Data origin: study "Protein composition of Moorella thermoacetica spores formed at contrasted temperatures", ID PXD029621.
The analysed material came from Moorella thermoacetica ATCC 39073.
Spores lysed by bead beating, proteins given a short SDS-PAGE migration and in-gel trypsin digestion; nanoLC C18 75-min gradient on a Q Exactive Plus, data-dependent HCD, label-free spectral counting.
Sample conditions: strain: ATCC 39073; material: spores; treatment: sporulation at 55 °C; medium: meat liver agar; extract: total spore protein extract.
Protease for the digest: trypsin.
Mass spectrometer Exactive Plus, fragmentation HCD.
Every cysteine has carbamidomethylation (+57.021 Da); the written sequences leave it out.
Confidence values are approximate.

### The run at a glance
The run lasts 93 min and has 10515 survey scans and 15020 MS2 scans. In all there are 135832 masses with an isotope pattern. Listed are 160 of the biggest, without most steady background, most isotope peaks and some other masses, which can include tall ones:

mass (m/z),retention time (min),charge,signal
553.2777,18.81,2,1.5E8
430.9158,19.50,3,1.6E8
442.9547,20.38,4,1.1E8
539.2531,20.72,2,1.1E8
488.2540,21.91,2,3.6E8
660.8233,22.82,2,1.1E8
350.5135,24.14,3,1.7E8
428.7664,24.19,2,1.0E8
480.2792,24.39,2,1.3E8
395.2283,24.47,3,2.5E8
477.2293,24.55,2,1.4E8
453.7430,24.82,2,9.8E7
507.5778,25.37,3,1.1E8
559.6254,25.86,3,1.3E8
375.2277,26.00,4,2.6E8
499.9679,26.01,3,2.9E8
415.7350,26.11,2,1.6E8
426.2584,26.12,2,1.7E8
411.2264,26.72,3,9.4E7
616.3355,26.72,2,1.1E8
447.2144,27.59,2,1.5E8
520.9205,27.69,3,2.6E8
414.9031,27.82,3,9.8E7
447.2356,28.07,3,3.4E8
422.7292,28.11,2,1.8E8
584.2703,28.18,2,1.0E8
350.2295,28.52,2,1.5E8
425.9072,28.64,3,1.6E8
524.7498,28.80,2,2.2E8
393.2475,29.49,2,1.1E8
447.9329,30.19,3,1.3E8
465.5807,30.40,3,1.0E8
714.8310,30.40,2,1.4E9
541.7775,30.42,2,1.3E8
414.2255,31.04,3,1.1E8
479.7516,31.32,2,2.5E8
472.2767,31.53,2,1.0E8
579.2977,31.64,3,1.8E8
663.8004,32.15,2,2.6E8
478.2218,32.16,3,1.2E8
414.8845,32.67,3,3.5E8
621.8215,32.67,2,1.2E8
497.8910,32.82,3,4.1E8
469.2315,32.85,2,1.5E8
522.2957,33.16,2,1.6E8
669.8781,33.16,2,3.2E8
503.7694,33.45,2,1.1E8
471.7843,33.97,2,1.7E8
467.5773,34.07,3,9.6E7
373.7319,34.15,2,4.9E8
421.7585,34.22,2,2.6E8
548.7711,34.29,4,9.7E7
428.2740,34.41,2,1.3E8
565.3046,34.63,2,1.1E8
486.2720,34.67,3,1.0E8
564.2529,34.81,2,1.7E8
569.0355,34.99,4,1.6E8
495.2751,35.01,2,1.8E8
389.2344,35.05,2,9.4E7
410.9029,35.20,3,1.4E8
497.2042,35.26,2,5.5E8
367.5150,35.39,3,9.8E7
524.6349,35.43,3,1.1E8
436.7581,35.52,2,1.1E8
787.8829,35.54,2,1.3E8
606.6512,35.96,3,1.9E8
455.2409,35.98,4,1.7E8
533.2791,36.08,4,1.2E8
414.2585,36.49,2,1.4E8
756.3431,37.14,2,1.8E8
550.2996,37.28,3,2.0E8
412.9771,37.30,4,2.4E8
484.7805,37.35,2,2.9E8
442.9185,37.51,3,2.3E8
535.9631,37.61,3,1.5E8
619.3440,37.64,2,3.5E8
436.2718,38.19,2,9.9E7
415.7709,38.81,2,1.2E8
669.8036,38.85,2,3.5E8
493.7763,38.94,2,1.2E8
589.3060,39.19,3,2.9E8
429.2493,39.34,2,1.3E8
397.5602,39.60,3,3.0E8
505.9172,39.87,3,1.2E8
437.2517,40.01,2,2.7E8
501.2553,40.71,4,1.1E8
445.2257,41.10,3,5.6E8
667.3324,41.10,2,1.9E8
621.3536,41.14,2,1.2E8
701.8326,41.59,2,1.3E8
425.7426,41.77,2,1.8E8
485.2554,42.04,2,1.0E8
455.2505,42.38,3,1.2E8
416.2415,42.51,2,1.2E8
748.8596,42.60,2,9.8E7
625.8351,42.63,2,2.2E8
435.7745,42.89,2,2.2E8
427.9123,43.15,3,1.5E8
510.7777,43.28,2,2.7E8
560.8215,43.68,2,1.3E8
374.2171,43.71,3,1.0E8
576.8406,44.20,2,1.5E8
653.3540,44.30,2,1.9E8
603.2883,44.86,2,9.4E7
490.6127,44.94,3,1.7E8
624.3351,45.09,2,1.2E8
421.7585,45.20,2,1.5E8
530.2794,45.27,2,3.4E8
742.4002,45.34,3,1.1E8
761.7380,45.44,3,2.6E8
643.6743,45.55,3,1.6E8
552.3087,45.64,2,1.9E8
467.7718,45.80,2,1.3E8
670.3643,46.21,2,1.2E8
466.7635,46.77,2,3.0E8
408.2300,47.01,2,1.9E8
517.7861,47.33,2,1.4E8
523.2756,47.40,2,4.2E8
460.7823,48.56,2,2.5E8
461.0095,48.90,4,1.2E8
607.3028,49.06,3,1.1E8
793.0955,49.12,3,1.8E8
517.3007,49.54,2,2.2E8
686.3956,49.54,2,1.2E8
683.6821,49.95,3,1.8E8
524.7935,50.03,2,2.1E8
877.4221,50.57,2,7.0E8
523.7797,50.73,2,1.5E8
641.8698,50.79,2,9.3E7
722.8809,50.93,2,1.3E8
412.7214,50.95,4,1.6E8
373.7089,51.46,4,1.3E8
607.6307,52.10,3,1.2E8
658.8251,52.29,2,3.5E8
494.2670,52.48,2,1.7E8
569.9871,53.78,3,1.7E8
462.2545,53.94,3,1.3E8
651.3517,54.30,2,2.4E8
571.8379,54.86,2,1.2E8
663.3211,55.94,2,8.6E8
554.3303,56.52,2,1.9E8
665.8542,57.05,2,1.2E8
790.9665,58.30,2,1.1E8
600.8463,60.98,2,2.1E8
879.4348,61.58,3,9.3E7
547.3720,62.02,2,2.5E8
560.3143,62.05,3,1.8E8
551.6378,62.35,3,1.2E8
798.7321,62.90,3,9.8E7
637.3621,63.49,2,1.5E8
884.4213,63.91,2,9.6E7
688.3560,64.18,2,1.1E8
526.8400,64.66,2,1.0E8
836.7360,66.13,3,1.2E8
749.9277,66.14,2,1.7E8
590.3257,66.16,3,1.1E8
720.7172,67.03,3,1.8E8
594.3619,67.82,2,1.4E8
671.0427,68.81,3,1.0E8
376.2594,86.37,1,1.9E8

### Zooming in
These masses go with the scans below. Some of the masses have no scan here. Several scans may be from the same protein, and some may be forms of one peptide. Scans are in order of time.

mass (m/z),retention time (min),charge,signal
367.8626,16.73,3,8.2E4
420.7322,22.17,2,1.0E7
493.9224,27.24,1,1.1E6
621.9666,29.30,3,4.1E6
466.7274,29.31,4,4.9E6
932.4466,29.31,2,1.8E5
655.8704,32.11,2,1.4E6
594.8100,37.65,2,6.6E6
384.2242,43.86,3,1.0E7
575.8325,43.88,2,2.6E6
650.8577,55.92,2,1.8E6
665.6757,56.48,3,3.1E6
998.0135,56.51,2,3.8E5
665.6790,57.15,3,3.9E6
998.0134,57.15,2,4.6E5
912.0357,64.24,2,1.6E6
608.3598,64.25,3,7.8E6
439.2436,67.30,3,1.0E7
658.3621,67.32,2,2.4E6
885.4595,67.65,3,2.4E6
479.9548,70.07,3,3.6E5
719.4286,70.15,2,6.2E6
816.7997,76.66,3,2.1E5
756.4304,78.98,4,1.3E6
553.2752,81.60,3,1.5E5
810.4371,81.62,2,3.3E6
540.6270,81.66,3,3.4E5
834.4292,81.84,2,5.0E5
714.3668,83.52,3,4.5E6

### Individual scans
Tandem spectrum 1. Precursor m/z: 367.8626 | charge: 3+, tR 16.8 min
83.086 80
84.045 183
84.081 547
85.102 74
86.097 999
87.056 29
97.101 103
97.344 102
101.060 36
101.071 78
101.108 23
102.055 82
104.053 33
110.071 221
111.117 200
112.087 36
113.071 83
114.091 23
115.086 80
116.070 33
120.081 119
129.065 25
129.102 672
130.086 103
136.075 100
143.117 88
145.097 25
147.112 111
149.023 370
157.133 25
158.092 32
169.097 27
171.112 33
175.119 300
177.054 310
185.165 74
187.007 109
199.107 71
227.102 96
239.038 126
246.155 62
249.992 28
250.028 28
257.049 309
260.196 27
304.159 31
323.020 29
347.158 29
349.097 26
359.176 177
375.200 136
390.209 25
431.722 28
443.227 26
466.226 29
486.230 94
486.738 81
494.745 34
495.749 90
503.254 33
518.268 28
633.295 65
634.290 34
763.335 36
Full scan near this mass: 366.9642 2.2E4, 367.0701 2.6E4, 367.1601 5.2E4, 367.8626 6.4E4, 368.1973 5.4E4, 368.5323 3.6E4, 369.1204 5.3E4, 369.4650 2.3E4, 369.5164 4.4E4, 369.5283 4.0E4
Proposed peptide: IKPEMQAER (0.99)
Interpreted peaks:
y1 +R 175.119
y2 +E 304.159
y3 +A 375.200
y4 +Q 503.254
y5 +M 634.290
y6 +E 763.335
y8^2 +KP 494.745
y1-17 158.092
y4-17 486.230
immonium E-18 84.045
immonium K-17 84.081
immonium L/I 86.097
immonium Q 101.071
immonium K 101.108
immonium E 102.055
immonium M 104.053
immonium R-17 112.087

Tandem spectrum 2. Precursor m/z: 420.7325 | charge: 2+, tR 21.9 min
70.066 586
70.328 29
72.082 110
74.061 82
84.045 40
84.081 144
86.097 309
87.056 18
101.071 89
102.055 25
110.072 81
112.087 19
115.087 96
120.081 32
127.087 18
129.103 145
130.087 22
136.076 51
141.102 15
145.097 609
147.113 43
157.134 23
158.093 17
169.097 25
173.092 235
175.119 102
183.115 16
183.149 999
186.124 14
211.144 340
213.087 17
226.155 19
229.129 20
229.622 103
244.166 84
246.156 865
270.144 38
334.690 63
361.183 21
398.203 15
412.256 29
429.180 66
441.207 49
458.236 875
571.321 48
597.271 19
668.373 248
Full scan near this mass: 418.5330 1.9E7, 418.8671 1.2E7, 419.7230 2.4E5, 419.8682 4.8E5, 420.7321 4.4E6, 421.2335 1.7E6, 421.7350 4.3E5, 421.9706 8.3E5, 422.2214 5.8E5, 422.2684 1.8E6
Proposed peptide: TAPIPDAR (0.99)
Interpreted peaks:
y1 +R 175.119
y2 +A 246.156
y3 +D 361.183
y4 +P 458.236
y4^2 229.622
y5 +I 571.321
y6 +P 668.373
y6^2 334.690
b2 +TA 173.092
b3 +P 270.144
y1-17 158.093
y2-17 229.129
y4-17 441.207
a1 74.061
a2 145.097
AP-28 internal 141.102
AP internal 169.097
PI-28 internal 183.149
PI internal 211.144
PD internal 213.087
immonium P 70.066
immonium L/I 86.097
immonium R-17 112.087

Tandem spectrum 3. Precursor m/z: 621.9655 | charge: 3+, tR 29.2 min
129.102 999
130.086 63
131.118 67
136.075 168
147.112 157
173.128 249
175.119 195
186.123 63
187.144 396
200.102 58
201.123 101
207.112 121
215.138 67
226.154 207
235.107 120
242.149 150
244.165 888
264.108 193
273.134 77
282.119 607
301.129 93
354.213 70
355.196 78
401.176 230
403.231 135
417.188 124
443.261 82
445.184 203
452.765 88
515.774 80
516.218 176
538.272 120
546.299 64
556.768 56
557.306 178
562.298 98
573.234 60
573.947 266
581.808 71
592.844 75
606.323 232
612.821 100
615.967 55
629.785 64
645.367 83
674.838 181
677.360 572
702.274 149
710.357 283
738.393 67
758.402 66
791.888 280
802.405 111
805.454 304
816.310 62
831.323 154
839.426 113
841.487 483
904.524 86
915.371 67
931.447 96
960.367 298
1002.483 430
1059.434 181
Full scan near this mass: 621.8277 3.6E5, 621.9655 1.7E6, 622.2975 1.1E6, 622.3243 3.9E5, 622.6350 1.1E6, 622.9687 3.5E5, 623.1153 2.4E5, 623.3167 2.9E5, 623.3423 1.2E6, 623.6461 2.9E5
Proposed peptide: SGHYAGEEEVKAYAQPK (0.99)
Interpreted peaks:
y1 +K 147.112
y2 +P 244.165
y4 +AQ 443.261
y5 +Y 606.323
y6 +A 677.360
y7 +K 805.454
y7^2 403.231
y8 +V 904.524
y8^2 452.765
y10^2 +EE 581.808
y12^2 +GE 674.838
y13^2 +A 710.357
y14^2 +Y 791.888
y15^3 +H 573.947
b3 +SGH 282.119
b4 +Y 445.184
b5 +A 516.218
b6 +G 573.234
b8 +EE 831.323
b9 +E 960.367
b10 +V 1059.434
b12^2 +KA 629.785
y1-18 129.102
y1-17 130.086
y2-18 226.154
y3-18 354.213
y3-17 355.196
b3-18 264.108
a4 417.188
prec-18^3 615.967
AQ internal 200.102
YA-28 internal 207.112
YA internal 235.107
HY-28 internal 273.134
HY internal 301.129
immonium Y 136.075

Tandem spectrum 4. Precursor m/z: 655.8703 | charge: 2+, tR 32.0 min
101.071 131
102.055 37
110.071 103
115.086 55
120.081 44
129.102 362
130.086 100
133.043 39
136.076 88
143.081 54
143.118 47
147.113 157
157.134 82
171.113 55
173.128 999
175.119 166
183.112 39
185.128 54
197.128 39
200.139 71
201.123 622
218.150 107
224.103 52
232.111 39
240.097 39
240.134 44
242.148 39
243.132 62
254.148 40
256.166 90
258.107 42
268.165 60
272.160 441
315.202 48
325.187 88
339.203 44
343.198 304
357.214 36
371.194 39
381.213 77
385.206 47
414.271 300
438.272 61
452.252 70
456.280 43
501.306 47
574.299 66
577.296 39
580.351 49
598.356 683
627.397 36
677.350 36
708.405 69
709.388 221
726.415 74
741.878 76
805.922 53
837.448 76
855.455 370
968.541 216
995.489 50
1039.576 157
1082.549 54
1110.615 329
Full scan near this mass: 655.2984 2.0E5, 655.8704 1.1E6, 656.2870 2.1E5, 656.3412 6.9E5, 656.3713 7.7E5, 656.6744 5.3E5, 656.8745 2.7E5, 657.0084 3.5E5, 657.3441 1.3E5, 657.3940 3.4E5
Proposed peptide: TVAAIEQPSPVAK (0.99)
Interpreted peaks:
y1 +K 147.113
y2 +A 218.150
y4 +PV 414.271
y5 +S 501.306
y6 +P 598.356
y7 +Q 726.415
y8 +E 855.455
y9 +I 968.541
y10 +A 1039.576
y11 +A 1110.615
b2 +TV 201.123
b3 +A 272.160
b4 +A 343.198
b5 +I 456.280
y1-18 129.102
y1-17 130.086
y2-18 200.139
y6-18 580.351
y7-18 708.405
y7-17 709.388
y8-18 837.448
b2-18 183.112
b3-18 254.148
b4-18 325.187
b5-18 438.272
a2 173.128
a4 315.202
AA-28 internal 115.086
AA internal 143.081
VA-28 internal 143.118
AI-28 internal 157.134
VA internal 171.113
AI internal 185.128
PV internal 197.128
EQ-18 internal 240.097
VAA internal 242.148
IE internal 243.132
AAI internal 256.166
EQ internal 258.107
PVA internal 268.165
IEQ internal 371.194
PSPV internal 381.213
AAIE internal 385.206
PSPVA internal 452.252
immonium Q 101.071
immonium E 102.055

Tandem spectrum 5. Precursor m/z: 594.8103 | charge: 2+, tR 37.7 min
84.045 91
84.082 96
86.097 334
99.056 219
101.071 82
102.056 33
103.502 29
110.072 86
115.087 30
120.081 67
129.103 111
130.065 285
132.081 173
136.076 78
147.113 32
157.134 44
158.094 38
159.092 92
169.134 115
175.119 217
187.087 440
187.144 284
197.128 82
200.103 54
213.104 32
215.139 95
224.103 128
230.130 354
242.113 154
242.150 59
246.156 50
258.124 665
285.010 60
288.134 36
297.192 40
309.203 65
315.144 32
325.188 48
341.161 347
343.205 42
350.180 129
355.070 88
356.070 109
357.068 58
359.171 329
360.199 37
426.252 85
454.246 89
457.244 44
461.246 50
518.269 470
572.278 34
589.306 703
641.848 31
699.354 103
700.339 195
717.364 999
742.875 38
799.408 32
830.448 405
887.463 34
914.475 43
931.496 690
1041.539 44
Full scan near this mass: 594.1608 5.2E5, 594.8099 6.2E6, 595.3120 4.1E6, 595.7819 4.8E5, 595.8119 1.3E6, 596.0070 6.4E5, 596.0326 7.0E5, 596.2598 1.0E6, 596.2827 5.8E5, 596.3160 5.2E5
Proposed peptide: AWTIQAGTNAR (0.99)
Interpreted peaks:
y1 +R 175.119
y2 +A 246.156
y3 +N 360.199
y4 +T 461.246
y5 +G 518.269
y6 +A 589.306
y7 +Q 717.364
y8 +I 830.448
y9 +T 931.496
b2 +AW 258.124
b3 +T 359.171
y1-17 158.094
y6-17 572.278
y7-18 699.354
y7-17 700.339
y7-18^2 350.180
y9-17 914.475
y9-18^2 457.244
b3-18 341.161
b4-18 454.246
a2 230.130
TI-28 internal 187.144
TI-18 internal 197.128
QA internal 200.103
TI internal 215.139
IQ internal 242.150
WT internal 288.134
immonium Q-17 84.045
immonium L/I 86.097
immonium Q 101.071
immonium W 159.092

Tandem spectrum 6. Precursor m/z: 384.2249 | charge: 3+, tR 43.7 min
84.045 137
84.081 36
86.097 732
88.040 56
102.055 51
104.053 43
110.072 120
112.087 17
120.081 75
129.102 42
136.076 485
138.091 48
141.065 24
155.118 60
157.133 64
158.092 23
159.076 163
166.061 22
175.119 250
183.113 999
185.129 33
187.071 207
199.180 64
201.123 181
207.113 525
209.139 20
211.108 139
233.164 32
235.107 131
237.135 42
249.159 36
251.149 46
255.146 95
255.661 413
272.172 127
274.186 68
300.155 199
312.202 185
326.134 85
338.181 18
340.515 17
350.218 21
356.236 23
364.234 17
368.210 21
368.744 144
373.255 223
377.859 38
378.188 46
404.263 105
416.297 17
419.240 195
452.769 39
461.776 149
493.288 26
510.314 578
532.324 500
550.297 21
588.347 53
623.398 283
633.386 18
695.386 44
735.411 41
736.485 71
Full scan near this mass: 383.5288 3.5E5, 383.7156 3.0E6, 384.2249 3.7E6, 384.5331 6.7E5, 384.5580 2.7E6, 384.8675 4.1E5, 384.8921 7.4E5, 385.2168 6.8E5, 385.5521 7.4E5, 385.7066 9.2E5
Proposed peptide: EVDALIHVVR (0.99)
Interpreted peaks:
y1 +R 175.119
y2 +V 274.186
y3 +V 373.255
y4 +H 510.314
y4^2 255.661
y5 +I 623.398
y5^2 312.202
y6 +L 736.485
y6^2 368.744
y7^2 +A 404.263
y8^2 +D 461.776
y1-17 158.092
y4-17 493.288
y8-18^2 452.769
b2-18 211.108
b3-18 326.134
a1 102.055
a2 201.123
AL-28 internal 157.133
DA-28 internal 159.076
AL internal 185.129
DA internal 187.071
HV-28 internal 209.139
HV internal 237.135
IH internal 251.149
DAL internal 300.155
IHV internal 350.218
LIH internal 364.234
immonium E-18 84.045
immonium L/I 86.097
immonium D 88.040
immonium H 110.072
immonium R-17 112.087

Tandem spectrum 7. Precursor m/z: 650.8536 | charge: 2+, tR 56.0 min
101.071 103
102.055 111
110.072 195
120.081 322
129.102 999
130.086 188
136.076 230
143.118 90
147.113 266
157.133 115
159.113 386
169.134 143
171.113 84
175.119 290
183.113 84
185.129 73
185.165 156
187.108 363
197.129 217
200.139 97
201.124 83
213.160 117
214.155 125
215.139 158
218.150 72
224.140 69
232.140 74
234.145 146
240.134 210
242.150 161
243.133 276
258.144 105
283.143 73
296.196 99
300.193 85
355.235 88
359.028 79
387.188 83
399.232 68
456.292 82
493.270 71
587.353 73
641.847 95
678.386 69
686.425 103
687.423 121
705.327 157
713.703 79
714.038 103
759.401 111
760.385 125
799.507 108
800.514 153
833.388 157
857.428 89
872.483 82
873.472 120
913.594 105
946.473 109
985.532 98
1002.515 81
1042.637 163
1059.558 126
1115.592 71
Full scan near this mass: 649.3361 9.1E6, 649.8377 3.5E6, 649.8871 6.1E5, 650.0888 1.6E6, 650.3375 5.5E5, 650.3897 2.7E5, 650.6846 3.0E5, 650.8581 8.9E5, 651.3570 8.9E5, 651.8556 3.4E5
Proposed peptide: QLLIQGWSAER (0.90)
Interpreted peaks:
y1 +R 175.119
y6 705.327
y7 +Q 833.388
y8 +I 946.473
y9 +L 1059.558
b2 +QL 242.150
b3 +L 355.235
b2-18 224.140
a1 101.071
a2 214.155
prec-18^2 641.847
immonium E 102.055

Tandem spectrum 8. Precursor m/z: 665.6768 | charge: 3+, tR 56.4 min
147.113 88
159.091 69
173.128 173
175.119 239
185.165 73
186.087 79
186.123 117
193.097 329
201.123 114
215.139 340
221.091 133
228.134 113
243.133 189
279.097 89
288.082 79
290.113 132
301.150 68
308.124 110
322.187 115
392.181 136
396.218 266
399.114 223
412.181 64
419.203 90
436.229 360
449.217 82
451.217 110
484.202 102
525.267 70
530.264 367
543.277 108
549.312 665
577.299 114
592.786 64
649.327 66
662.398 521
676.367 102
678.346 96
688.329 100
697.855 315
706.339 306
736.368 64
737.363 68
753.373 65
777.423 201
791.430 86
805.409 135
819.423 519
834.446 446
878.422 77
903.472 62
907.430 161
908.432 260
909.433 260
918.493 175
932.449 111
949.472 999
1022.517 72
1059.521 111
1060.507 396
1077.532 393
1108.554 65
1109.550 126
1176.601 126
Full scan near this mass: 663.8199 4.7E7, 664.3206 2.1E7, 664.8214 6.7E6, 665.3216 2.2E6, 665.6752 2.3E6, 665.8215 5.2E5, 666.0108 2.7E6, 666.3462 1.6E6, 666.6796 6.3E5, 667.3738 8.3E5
Proposed peptide: LEGKDYIVQDGDIINFR (0.99)
Interpreted peaks:
y1 +R 175.119
y2 +F 322.187
y3 +N 436.229
y4 +I 549.312
y5 +I 662.398
y6 +D 777.423
y7 +G 834.446
y8 +D 949.472
y9 +Q 1077.532
y10 +V 1176.601
b2 +LE 243.133
b5 +GKD 543.277
b6 +Y 706.339
b7 +I 819.423
b8 +V 918.493
y3-17 419.203
y8-17 932.449
y9-18 1059.521
y9-17 1060.507
y9-18^2 530.264
b5-18 525.267
b6-18 688.329
a2 215.139
a6 678.346
a7 791.430
GK internal 186.123
VQ internal 228.134
DY internal 279.097
DGD internal 288.082
GKD internal 301.150
DYI internal 392.181

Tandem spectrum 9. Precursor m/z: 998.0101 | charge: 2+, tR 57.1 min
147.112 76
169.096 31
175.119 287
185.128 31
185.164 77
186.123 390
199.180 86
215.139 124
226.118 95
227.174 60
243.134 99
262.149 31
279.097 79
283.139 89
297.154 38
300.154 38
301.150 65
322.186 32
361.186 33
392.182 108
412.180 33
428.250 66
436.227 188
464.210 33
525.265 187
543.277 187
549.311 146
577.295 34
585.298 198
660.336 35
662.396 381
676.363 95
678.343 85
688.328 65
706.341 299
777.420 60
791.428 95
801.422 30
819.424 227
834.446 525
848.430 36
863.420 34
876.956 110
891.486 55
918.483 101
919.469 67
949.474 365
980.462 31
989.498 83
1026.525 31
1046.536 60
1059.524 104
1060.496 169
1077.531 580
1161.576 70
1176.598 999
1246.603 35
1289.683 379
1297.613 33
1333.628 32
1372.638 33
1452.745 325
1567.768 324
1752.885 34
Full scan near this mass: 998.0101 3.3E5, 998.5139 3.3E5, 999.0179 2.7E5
Same neutral mass as scan 8, at another charge. The peaks in common include that scan's y3, y4, y5, y6, y7, y8, y9 and y10.
Proposed peptide: LEGKDYIVQDGDIINFR (0.99)
Interpreted peaks:
y1 +R 175.119
y2 +F 322.186
y3 +N 436.227
y4 +I 549.311
y5 +I 662.396
y6 +D 777.420
y7 +G 834.446
y8 +D 949.474
y9 +Q 1077.531
y10 +V 1176.598
y11 +I 1289.683
y12 +Y 1452.745
y13 +D 1567.768
y14^2 +K 848.430
y15 +G 1752.885
y15^2 876.956
b2 +LE 243.134
b3 +G 300.154
b4 +K 428.250
b5 +D 543.277
b6 +Y 706.341
b7 +I 819.424
b8 +V 918.483
b9 +Q 1046.536
b10 +D 1161.576
b12 +GD 1333.628
y9-18 1059.524
y9-17 1060.496
b5-18 525.265
b6-18 688.328
b7-18 801.422
a2 215.139
a6 678.343
a7 791.428
prec-17^2 989.498
GK internal 186.123
II-28 internal 199.180
II internal 227.174
DY internal 279.097
GKD internal 301.150
DYI internal 392.182
GKDY internal 464.210

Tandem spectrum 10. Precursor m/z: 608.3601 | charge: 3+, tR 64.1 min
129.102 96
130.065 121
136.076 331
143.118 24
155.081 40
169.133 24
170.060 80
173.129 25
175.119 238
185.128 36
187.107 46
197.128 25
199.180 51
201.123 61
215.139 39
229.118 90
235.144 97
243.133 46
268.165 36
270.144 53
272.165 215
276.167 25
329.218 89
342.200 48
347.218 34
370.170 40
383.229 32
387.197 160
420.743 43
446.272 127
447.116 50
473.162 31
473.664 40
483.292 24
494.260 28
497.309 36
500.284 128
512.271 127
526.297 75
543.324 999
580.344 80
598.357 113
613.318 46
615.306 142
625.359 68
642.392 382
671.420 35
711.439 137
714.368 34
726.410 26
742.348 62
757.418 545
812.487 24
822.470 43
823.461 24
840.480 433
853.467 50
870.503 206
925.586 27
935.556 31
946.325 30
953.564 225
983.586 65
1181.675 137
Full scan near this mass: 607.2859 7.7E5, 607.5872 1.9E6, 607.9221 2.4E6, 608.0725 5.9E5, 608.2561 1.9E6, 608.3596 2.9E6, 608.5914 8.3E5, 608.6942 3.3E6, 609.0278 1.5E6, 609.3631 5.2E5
Proposed peptide: KVTPATLEIIDVPGLTR (0.99)
Interpreted peaks:
y1 +R 175.119
y2 +T 276.167
y4 +GL 446.272
y5 +P 543.324
y5^2 272.165
y6 +V 642.392
y7 +D 757.418
y8 +I 870.503
y9 +I 983.586
b3 +KVT 329.218
b5 +PA 497.309
b6 +T 598.357
b7 +L 711.439
b8 +E 840.480
b8^2 420.743
b9 +I 953.564
b11 +ID 1181.675
y5-17 526.297
y9-18^2 483.292
b6-18 580.344
b7-18^2 347.218
b8-18 822.470
b8-17 823.461
b9-18 935.556
a8 812.487
PG internal 155.081
VP-28 internal 169.133
VT-28 internal 173.129
VP internal 197.128
VT internal 201.123
TL internal 215.139
ID internal 229.118
LE internal 243.133
PGL internal 268.165
TPA internal 270.144
IID internal 342.200
PATL internal 383.229
PATLE internal 512.271
PATLEI internal 625.359

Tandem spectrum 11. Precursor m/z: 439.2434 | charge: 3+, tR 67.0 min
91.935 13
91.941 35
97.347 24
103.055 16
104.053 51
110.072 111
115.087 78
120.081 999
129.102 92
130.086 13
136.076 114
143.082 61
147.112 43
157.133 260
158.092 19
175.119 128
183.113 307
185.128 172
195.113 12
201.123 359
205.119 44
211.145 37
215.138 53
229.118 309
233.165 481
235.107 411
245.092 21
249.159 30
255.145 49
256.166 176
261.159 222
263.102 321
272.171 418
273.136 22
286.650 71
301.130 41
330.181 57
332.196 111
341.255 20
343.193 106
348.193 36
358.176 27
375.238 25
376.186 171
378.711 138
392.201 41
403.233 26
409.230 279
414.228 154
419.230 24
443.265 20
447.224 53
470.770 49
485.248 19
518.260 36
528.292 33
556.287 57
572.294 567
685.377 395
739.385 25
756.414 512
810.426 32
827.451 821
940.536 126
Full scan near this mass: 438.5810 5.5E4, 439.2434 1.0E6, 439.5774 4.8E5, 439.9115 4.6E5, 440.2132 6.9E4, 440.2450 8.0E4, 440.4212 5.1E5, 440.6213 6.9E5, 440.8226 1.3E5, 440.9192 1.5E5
Proposed peptide: LDFLAALYHPR (0.99)
Interpreted peaks:
y1 +R 175.119
y2 +P 272.171
y3 +H 409.230
y3^2 205.119
y4 +Y 572.294
y4^2 286.650
y5 +L 685.377
y5^2 343.193
y6 +A 756.414
y6^2 378.711
y7 +A 827.451
y7^2 414.228
y8 +L 940.536
y8^2 470.770
b2 +LD 229.118
b3 +F 376.186
y1-17 158.092
y2-17 255.145
y3-17 392.201
y6-17 739.385
y7-17 810.426
b3-18 358.176
a2 201.123
a3 348.193
AA-28 internal 115.087
AA internal 143.082
LA-28 internal 157.133
LA internal 185.128
FL-28 internal 233.165
DF-28 internal 235.107
LAA internal 256.166
FL internal 261.159
DF internal 263.102
YH-28 internal 273.136
YH internal 301.130
FLA internal 332.196
FLAA internal 403.233
AALY internal 419.230
DFLA internal 447.224
ALYH internal 485.248
immonium H 110.072
immonium F 120.081
immonium Y 136.076

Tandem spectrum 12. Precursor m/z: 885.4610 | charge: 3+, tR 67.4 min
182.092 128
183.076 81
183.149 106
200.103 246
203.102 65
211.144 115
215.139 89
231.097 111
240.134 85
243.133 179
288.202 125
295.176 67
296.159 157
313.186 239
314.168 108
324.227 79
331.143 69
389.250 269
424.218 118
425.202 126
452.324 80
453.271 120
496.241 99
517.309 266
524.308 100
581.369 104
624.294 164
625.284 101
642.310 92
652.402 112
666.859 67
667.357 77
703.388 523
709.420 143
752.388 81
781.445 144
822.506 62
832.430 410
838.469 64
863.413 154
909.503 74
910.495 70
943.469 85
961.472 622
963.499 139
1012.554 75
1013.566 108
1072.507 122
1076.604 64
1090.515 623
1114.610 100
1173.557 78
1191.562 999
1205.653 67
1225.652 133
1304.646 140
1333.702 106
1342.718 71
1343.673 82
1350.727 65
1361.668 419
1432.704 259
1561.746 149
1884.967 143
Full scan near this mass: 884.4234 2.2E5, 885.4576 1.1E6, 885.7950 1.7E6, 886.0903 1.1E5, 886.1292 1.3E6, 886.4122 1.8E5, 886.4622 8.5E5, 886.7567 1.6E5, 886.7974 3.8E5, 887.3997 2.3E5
Proposed peptide: QALEAEKPLLEAGLTEEEWQTLR (0.99)
Interpreted peaks:
y2 +LR 288.202
y3 +T 389.250
y4 +Q 517.309
y5 +W 703.388
y6 +E 832.430
y7 +E 961.472
y8 +E 1090.515
y9 +T 1191.562
y10 +L 1304.646
y11 +G 1361.668
y12 +A 1432.704
y13 +E 1561.746
y16 +PLL 1884.967
b2 +QA 200.103
b3 +L 313.186
b6 +EAE 642.310
b13 1350.727
y7-18 943.469
y8-18 1072.507
y9-18 1173.557
b2-18 182.092
b2-17 183.076
b3-18 295.176
b3-17 296.159
b4-18 424.218
b4-17 425.202
b5-17 496.241
b6-18 624.294
b6-17 625.284
b7-18 752.388
b10-17 1076.604
b13-17 1333.702
b13-18^2 666.859
b13-17^2 667.357
PL-28 internal 183.149
TE-28 internal 203.102
PL internal 211.144
LT internal 215.139
TE internal 231.097
LE internal 243.133
ALE internal 314.168
PLL internal 324.227
KPLL internal 452.324
PLLE internal 453.271
PLLEA internal 524.308

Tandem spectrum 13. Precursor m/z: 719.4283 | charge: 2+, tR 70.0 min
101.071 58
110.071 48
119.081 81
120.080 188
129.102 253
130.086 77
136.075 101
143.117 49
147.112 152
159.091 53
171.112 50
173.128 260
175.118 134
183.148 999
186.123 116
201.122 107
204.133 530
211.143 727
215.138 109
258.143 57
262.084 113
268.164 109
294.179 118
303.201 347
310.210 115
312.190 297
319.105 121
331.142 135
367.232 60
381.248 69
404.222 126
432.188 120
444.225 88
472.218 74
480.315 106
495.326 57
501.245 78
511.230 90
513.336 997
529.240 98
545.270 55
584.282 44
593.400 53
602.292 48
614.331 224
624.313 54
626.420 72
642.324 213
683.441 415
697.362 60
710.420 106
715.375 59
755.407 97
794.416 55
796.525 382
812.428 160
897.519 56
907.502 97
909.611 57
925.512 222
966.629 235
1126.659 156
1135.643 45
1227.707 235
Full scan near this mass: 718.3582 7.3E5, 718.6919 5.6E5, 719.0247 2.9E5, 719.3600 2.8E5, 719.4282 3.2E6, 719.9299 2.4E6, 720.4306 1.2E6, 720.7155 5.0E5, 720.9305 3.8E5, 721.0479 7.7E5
Proposed peptide: PLTCGIIGLPLVGK (0.99)
Interpreted peaks:
y1 +K 147.112
y2 +G 204.133
y3 +V 303.201
y5 +PL 513.336
y6 +L 626.420
y7 +G 683.441
y8 +I 796.525
y9 +I 909.611
y10 +G 966.629
y11 +C 1126.659
y12 +T 1227.707
b2 +PL 211.143
b3 +T 312.190
b4 +C 472.218
b5 +G 529.240
b6 +I 642.324
b7 +I 755.407
b8 +G 812.428
b9 +L 925.512
b11 +PL 1135.643
y1-18 129.102
y1-17 130.086
y2-18 186.123
b3-18 294.179
b5-18 511.230
b6-18 624.313
b8-18 794.416
b9-18 907.502
a2 183.148
a4 444.225
a5 501.245
a6 614.331
a9 897.519
prec-18^2 710.420
GI-28 internal 143.117
GI internal 171.112
LT internal 215.138
TC internal 262.084
GLP internal 268.164
PLV internal 310.210
TCG internal 319.105
CGI internal 331.142
PLVG internal 367.232
IGLP internal 381.248
LTCG internal 432.188

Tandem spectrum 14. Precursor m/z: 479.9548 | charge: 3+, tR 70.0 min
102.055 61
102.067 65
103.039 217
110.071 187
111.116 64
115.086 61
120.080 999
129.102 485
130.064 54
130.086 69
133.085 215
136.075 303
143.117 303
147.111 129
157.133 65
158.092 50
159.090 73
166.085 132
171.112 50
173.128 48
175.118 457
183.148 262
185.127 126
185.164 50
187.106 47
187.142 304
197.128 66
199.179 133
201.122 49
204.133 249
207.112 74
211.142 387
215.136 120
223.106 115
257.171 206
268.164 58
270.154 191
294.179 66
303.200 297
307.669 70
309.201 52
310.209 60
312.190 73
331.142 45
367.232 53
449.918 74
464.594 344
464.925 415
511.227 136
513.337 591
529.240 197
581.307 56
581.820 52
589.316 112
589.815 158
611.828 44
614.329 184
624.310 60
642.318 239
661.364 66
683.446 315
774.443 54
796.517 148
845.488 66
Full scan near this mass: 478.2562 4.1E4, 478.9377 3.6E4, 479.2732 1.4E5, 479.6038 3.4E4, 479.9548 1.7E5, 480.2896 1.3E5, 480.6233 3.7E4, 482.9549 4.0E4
Same neutral mass as scan 13, in a different charge state and at about the same time. Recurring here: that scan's b5, b6, y1, y2, y3, y5, y7 and y8.
Proposed peptide: PLTCGIIGLPLVGK (0.99)
Interpreted peaks:
y1 +K 147.111
y2 +G 204.133
y3 +V 303.200
y5 +PL 513.337
y5^2 257.171
y7 +GL 683.446
y8 +I 796.517
b2 +PL 211.142
b3 +T 312.190
b5 +CG 529.240
b6 +I 642.318
y1-18 129.102
y1-17 130.086
y2-17 187.106
b3-18 294.179
b5-18 511.227
b6-18 624.310
a2 183.148
a6 614.329
GLP internal 268.164
PLV internal 310.209
CGI internal 331.142
PLVG internal 367.232

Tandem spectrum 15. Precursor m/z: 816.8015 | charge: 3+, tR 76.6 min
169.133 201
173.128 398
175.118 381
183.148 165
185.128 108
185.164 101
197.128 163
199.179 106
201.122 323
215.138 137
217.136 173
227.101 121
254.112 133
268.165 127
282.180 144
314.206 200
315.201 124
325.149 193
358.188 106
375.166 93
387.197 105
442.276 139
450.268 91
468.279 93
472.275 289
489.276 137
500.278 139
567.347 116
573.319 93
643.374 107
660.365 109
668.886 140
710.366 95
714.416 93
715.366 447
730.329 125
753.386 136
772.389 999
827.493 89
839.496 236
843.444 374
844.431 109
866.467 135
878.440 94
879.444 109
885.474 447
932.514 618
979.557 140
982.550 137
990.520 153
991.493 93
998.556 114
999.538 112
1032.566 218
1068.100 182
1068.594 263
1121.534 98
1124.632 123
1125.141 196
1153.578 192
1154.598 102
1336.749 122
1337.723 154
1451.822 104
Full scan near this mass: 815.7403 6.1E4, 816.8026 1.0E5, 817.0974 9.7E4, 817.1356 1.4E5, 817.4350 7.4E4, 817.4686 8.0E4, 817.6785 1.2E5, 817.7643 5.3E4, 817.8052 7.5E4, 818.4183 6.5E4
Proposed peptide: SILATVPADRELALLIGPEGGLSR (0.90)
Interpreted peaks:
y1 +R 175.118
y5 489.276
y7 +PE 715.366
y7^2 358.188
y8 +G 772.389
y9 +I 885.474
y10 +L 998.556
y18^2 932.514
y20^2 +TV 1032.566
y21^2 +A 1068.100
y22^2 +L 1124.632
b2 +SI 201.122
b3 +L 314.206
b13 1337.723
b5-18 468.279
b6-18 567.347
b13-18^2 660.365
a2 173.128
VP-28 internal 169.133
LA internal 185.128
VP internal 197.128
PE internal 227.101
VPA internal 268.165
y21^2+i 1068.594
y22^2+i 1125.141

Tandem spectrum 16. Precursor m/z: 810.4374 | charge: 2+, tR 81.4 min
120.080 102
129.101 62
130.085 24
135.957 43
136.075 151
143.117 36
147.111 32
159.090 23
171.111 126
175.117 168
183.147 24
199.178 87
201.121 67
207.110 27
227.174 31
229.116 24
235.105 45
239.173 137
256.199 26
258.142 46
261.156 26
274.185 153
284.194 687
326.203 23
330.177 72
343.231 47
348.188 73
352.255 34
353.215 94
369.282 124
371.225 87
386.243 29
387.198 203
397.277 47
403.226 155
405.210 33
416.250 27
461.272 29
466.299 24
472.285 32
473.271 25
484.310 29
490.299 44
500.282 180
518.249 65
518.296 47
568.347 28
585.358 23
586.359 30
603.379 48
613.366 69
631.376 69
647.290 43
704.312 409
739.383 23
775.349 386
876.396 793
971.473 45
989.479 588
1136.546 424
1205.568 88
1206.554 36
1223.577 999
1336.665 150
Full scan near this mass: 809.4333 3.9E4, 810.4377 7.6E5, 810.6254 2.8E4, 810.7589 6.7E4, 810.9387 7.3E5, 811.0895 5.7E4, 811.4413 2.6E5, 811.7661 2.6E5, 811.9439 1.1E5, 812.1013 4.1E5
Proposed peptide: LGLISFLTAGEDEVR (0.99)
Interpreted peaks:
y1 +R 175.117
y2 +V 274.185
y3 +E 403.226
y4 +D 518.249
y5 +E 647.290
y6 +G 704.312
y7 +A 775.349
y8 +T 876.396
y9 +L 989.479
y10 +F 1136.546
y11 +S 1223.577
y12 +I 1336.665
b2 +LG 171.111
b3 +L 284.194
b4 +I 397.277
b5 +S 484.310
b6 +F 631.376
y9-18 971.473
y11-18 1205.568
y11-17 1206.554
b5-18 466.299
b6-18 613.366
a2 143.117
a3 256.199
a4 369.282
a6 603.379
LI-28 internal 199.178
IS internal 201.121
SF-28 internal 207.110
LI internal 227.174
EV internal 229.116
SF internal 235.105
FL internal 261.156
ISF-18 internal 330.177
ISF internal 348.188
GLIS internal 371.225
LISF internal 461.272
immonium F 120.080

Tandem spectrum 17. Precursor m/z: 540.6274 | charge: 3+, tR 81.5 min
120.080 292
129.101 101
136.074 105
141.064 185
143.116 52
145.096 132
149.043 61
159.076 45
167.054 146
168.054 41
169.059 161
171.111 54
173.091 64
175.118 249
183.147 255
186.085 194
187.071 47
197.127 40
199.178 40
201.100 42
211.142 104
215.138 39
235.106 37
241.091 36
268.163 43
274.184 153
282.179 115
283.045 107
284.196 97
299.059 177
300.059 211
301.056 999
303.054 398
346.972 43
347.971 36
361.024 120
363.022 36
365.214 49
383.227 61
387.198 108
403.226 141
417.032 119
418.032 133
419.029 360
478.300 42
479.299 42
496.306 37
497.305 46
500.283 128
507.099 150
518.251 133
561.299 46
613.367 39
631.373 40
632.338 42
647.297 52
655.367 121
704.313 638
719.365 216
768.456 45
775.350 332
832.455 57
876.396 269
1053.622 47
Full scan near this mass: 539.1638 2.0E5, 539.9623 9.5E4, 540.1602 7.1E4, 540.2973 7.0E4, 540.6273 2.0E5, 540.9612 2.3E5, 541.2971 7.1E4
The same neutral mass as scan 16, at another charge and at about the same time. Shared peaks include that scan's y1, y2, y3, y4, y5, y6, y7 and y8.
Proposed peptide: LGLISFLTAGEDEVR (0.99)
Interpreted peaks:
y1 +R 175.118
y2 +V 274.184
y3 +E 403.226
y4 +D 518.251
y5 +E 647.297
y6 +G 704.313
y7 +A 775.350
y8 +T 876.396
b2 +LG 171.111
b3 +L 284.196
b6 +ISF 631.373
b6-18 613.367
a2 143.116
immonium F 120.080

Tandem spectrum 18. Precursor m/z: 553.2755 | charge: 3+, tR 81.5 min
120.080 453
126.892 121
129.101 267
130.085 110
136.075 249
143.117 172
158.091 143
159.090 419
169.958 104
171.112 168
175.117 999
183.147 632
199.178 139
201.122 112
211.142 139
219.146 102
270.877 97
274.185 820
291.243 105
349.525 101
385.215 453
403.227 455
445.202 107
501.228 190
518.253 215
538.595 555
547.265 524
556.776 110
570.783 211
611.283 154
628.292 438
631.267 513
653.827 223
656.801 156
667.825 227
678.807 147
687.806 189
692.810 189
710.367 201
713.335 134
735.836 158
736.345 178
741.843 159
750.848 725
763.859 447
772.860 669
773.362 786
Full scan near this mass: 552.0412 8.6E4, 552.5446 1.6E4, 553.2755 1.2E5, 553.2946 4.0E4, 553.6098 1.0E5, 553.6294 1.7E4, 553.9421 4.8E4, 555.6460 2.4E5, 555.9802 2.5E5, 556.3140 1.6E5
Relative to scan 17, this peptide measures about 37.94 Da heavier. The peaks in common include that scan's b2, y1, y2, y3 and y4.
Proposed peptide: LGLISFLTAGEDEVR with a calcium ion in place of two protons (+37.947 Da) (unlocalised) (0.90)
Interpreted peaks:
y1 +R 175.117
y2 +V 274.185
y3 +E 403.227
y4 +D 518.253
y11^2 631.267
y12^2 +I 687.806
y14^2 +GL 772.860
b2 +LG 171.112
y1-17 158.091
y3-18 385.215
y4-17 501.228
y12-18^2 678.807
y13-17^2 735.836
y14-18^2 763.859
a2 143.117
prec-18^3 547.265
IS internal 201.122
immonium F 120.080
y14^2+i 773.362

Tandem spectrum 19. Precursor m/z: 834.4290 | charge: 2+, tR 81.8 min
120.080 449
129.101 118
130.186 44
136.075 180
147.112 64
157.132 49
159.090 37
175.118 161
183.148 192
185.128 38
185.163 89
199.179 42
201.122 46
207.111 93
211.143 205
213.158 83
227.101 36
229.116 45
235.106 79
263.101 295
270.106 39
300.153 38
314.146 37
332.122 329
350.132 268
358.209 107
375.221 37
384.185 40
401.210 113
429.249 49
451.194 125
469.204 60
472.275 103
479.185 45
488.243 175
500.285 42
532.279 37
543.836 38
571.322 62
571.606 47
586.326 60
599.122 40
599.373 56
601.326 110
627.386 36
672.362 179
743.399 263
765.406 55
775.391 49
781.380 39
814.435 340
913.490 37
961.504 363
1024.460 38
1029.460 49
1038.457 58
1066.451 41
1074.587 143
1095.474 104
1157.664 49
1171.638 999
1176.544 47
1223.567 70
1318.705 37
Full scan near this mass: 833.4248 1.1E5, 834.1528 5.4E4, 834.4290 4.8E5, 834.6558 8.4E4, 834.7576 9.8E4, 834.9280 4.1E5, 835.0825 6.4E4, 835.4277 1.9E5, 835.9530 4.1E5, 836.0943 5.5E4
Proposed peptide: FDSFPLFAAALSPER (0.50); else FDSFPIFAAALSPER (0.50)
I/L variants: identical fragment masses.
Interpreted peaks, assuming the first:
y1 +R 175.118
y3 +PE 401.210
y4 +S 488.243
y5 +L 601.326
y6 +A 672.362
y7 +A 743.399
y8 +A 814.435
y9 +F 961.504
y10 +L 1074.587
y11 +P 1171.638
y11^2 586.326
y12 +F 1318.705
b2 +FD 263.101
b3 +S 350.132
y3-17 384.185
b3-18 332.122
b4-18 479.185
a2 235.106
AL-28 internal 157.132
PL-28 internal 183.148
AL internal 185.128
LS internal 201.122
PL internal 211.143
PE internal 227.101
FPL internal 358.209
PLFA internal 429.249
PLFAA internal 500.285
PLFAAA internal 571.322
immonium F 120.080

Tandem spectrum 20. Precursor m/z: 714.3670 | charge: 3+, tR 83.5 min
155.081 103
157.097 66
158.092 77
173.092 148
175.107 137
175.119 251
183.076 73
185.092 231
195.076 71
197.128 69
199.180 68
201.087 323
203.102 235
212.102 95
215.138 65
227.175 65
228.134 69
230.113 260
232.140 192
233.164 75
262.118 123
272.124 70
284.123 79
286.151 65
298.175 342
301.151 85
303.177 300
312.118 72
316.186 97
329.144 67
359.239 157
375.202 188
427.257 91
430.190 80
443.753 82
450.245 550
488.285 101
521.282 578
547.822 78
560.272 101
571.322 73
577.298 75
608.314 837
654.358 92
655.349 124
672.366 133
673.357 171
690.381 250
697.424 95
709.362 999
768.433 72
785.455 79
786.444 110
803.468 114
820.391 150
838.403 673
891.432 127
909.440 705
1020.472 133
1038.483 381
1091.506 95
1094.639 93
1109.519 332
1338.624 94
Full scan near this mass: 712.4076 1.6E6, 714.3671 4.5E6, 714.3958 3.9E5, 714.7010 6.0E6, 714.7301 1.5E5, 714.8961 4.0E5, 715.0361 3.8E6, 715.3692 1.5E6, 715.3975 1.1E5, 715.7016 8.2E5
Proposed peptide: TTLFNLLTQAEAETSAFAGR (0.99)
Interpreted peaks:
y1 +R 175.119
y2 +G 232.140
y3 +A 303.177
y4 +F 450.245
y5 +A 521.282
y6 +S 608.314
y7 +T 709.362
y8 +E 838.403
y9 +A 909.440
y10 +E 1038.483
y11 +A 1109.519
y13 +TQ 1338.624
b2 +TT 203.102
b3 +L 316.186
b5 +FN 577.298
b6 +L 690.381
b7 +L 803.468
y1-17 158.092
y3-17 286.151
y8-18 820.391
y9-18 891.432
y10-18 1020.472
y11-18 1091.506
b2-18 185.092
b3-18 298.175
b5-17 560.272
b6-18 672.366
b6-17 673.357
b7-18 785.455
b7-17 786.444
a2 175.107
AE-28 internal 173.092
AE-18 internal 183.076
TL-18 internal 197.128
LL-28 internal 199.180
AE internal 201.087
TQ-18 internal 212.102
TL internal 215.138
LL internal 227.175
NL internal 228.134
TQ internal 230.113
FN internal 262.118
AEA internal 272.124
TQA internal 301.151
QAE internal 329.144
LFN internal 375.202
TQAE internal 430.190
LFNL internal 488.285

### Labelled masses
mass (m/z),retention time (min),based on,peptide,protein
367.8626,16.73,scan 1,IKPEMQAER,ychF
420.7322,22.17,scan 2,TAPIPDAR,ychF
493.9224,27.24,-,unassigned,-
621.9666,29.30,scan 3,SGHYAGEEEVKAYAQPK,ychF
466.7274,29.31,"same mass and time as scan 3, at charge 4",SGHYAGEEEVKAYAQPK,ychF
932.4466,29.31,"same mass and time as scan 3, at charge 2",SGHYAGEEEVKAYAQPK,ychF
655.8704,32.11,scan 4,TVAAIEQPSPVAK,Glycoside hydrolase 15-related protein (Q2RKR0)
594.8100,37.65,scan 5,AWTIQAGTNAR,ychF
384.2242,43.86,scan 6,EVDALIHVVR,ychF
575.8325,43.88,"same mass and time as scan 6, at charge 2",EVDALIHVVR,ychF
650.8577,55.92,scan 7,QLLIQGWSAER,Glycoside hydrolase 15-related protein (Q2RKR0)
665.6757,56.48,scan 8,LEGKDYIVQDGDIINFR,ychF
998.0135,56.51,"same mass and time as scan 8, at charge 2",LEGKDYIVQDGDIINFR,ychF
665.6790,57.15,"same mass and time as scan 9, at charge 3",LEGKDYIVQDGDIINFR,ychF
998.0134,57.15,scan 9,LEGKDYIVQDGDIINFR,ychF
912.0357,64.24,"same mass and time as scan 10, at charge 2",KVTPATLEIIDVPGLTR,ychF
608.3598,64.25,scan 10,KVTPATLEIIDVPGLTR,ychF
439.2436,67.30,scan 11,LDFLAALYHPR,ychF
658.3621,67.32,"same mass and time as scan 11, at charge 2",LDFLAALYHPR,ychF
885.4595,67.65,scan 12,QALEAEKPLLEAGLTEEEWQTLR,ychF
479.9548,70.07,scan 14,PLTCGIIGLPLVGK,ychF
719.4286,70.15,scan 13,PLTCGIIGLPLVGK,ychF
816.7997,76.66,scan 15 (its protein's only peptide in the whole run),SILATVPADRELALLIGPEGGLSR,Ribosomal RNA small subunit methyltransferase E (Q2RKX2) (rests on one peptide)
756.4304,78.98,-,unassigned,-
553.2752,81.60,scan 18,"LGLISFLTAGEDEVR, carrying a calcium ion in place of two protons (+37.947 Da) at an undetermined site",ychF
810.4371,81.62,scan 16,LGLISFLTAGEDEVR,ychF
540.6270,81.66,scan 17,LGLISFLTAGEDEVR,ychF
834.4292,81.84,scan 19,FDSFPLFAAALSPER (I or L uncertain),Glycoside hydrolase 15-related protein (Q2RKR0)
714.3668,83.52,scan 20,TTLFNLLTQAEAETSAFAGR,ychF

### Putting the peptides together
- Scans 1, 2, 3, 5, 6, 8, 9, 10, 11, 12, 13, 14, 16, 17, 18 and 20: 12 peptides of Ribosome-binding ATPase YchF (ychF, Q2RFN0). These scans cover residues 2-35, 42-77, 89-98, 146-154, 162-184, 207-223, 271-296 and 338-354 of its 357 residues.
- Scans 4, 7 and 19: 3 peptides of Glycoside hydrolase 15-related protein (Moth_0651, Q2RKR0). These scans cover residues 37-51, 446-456 and 492-504 of its 602 residues.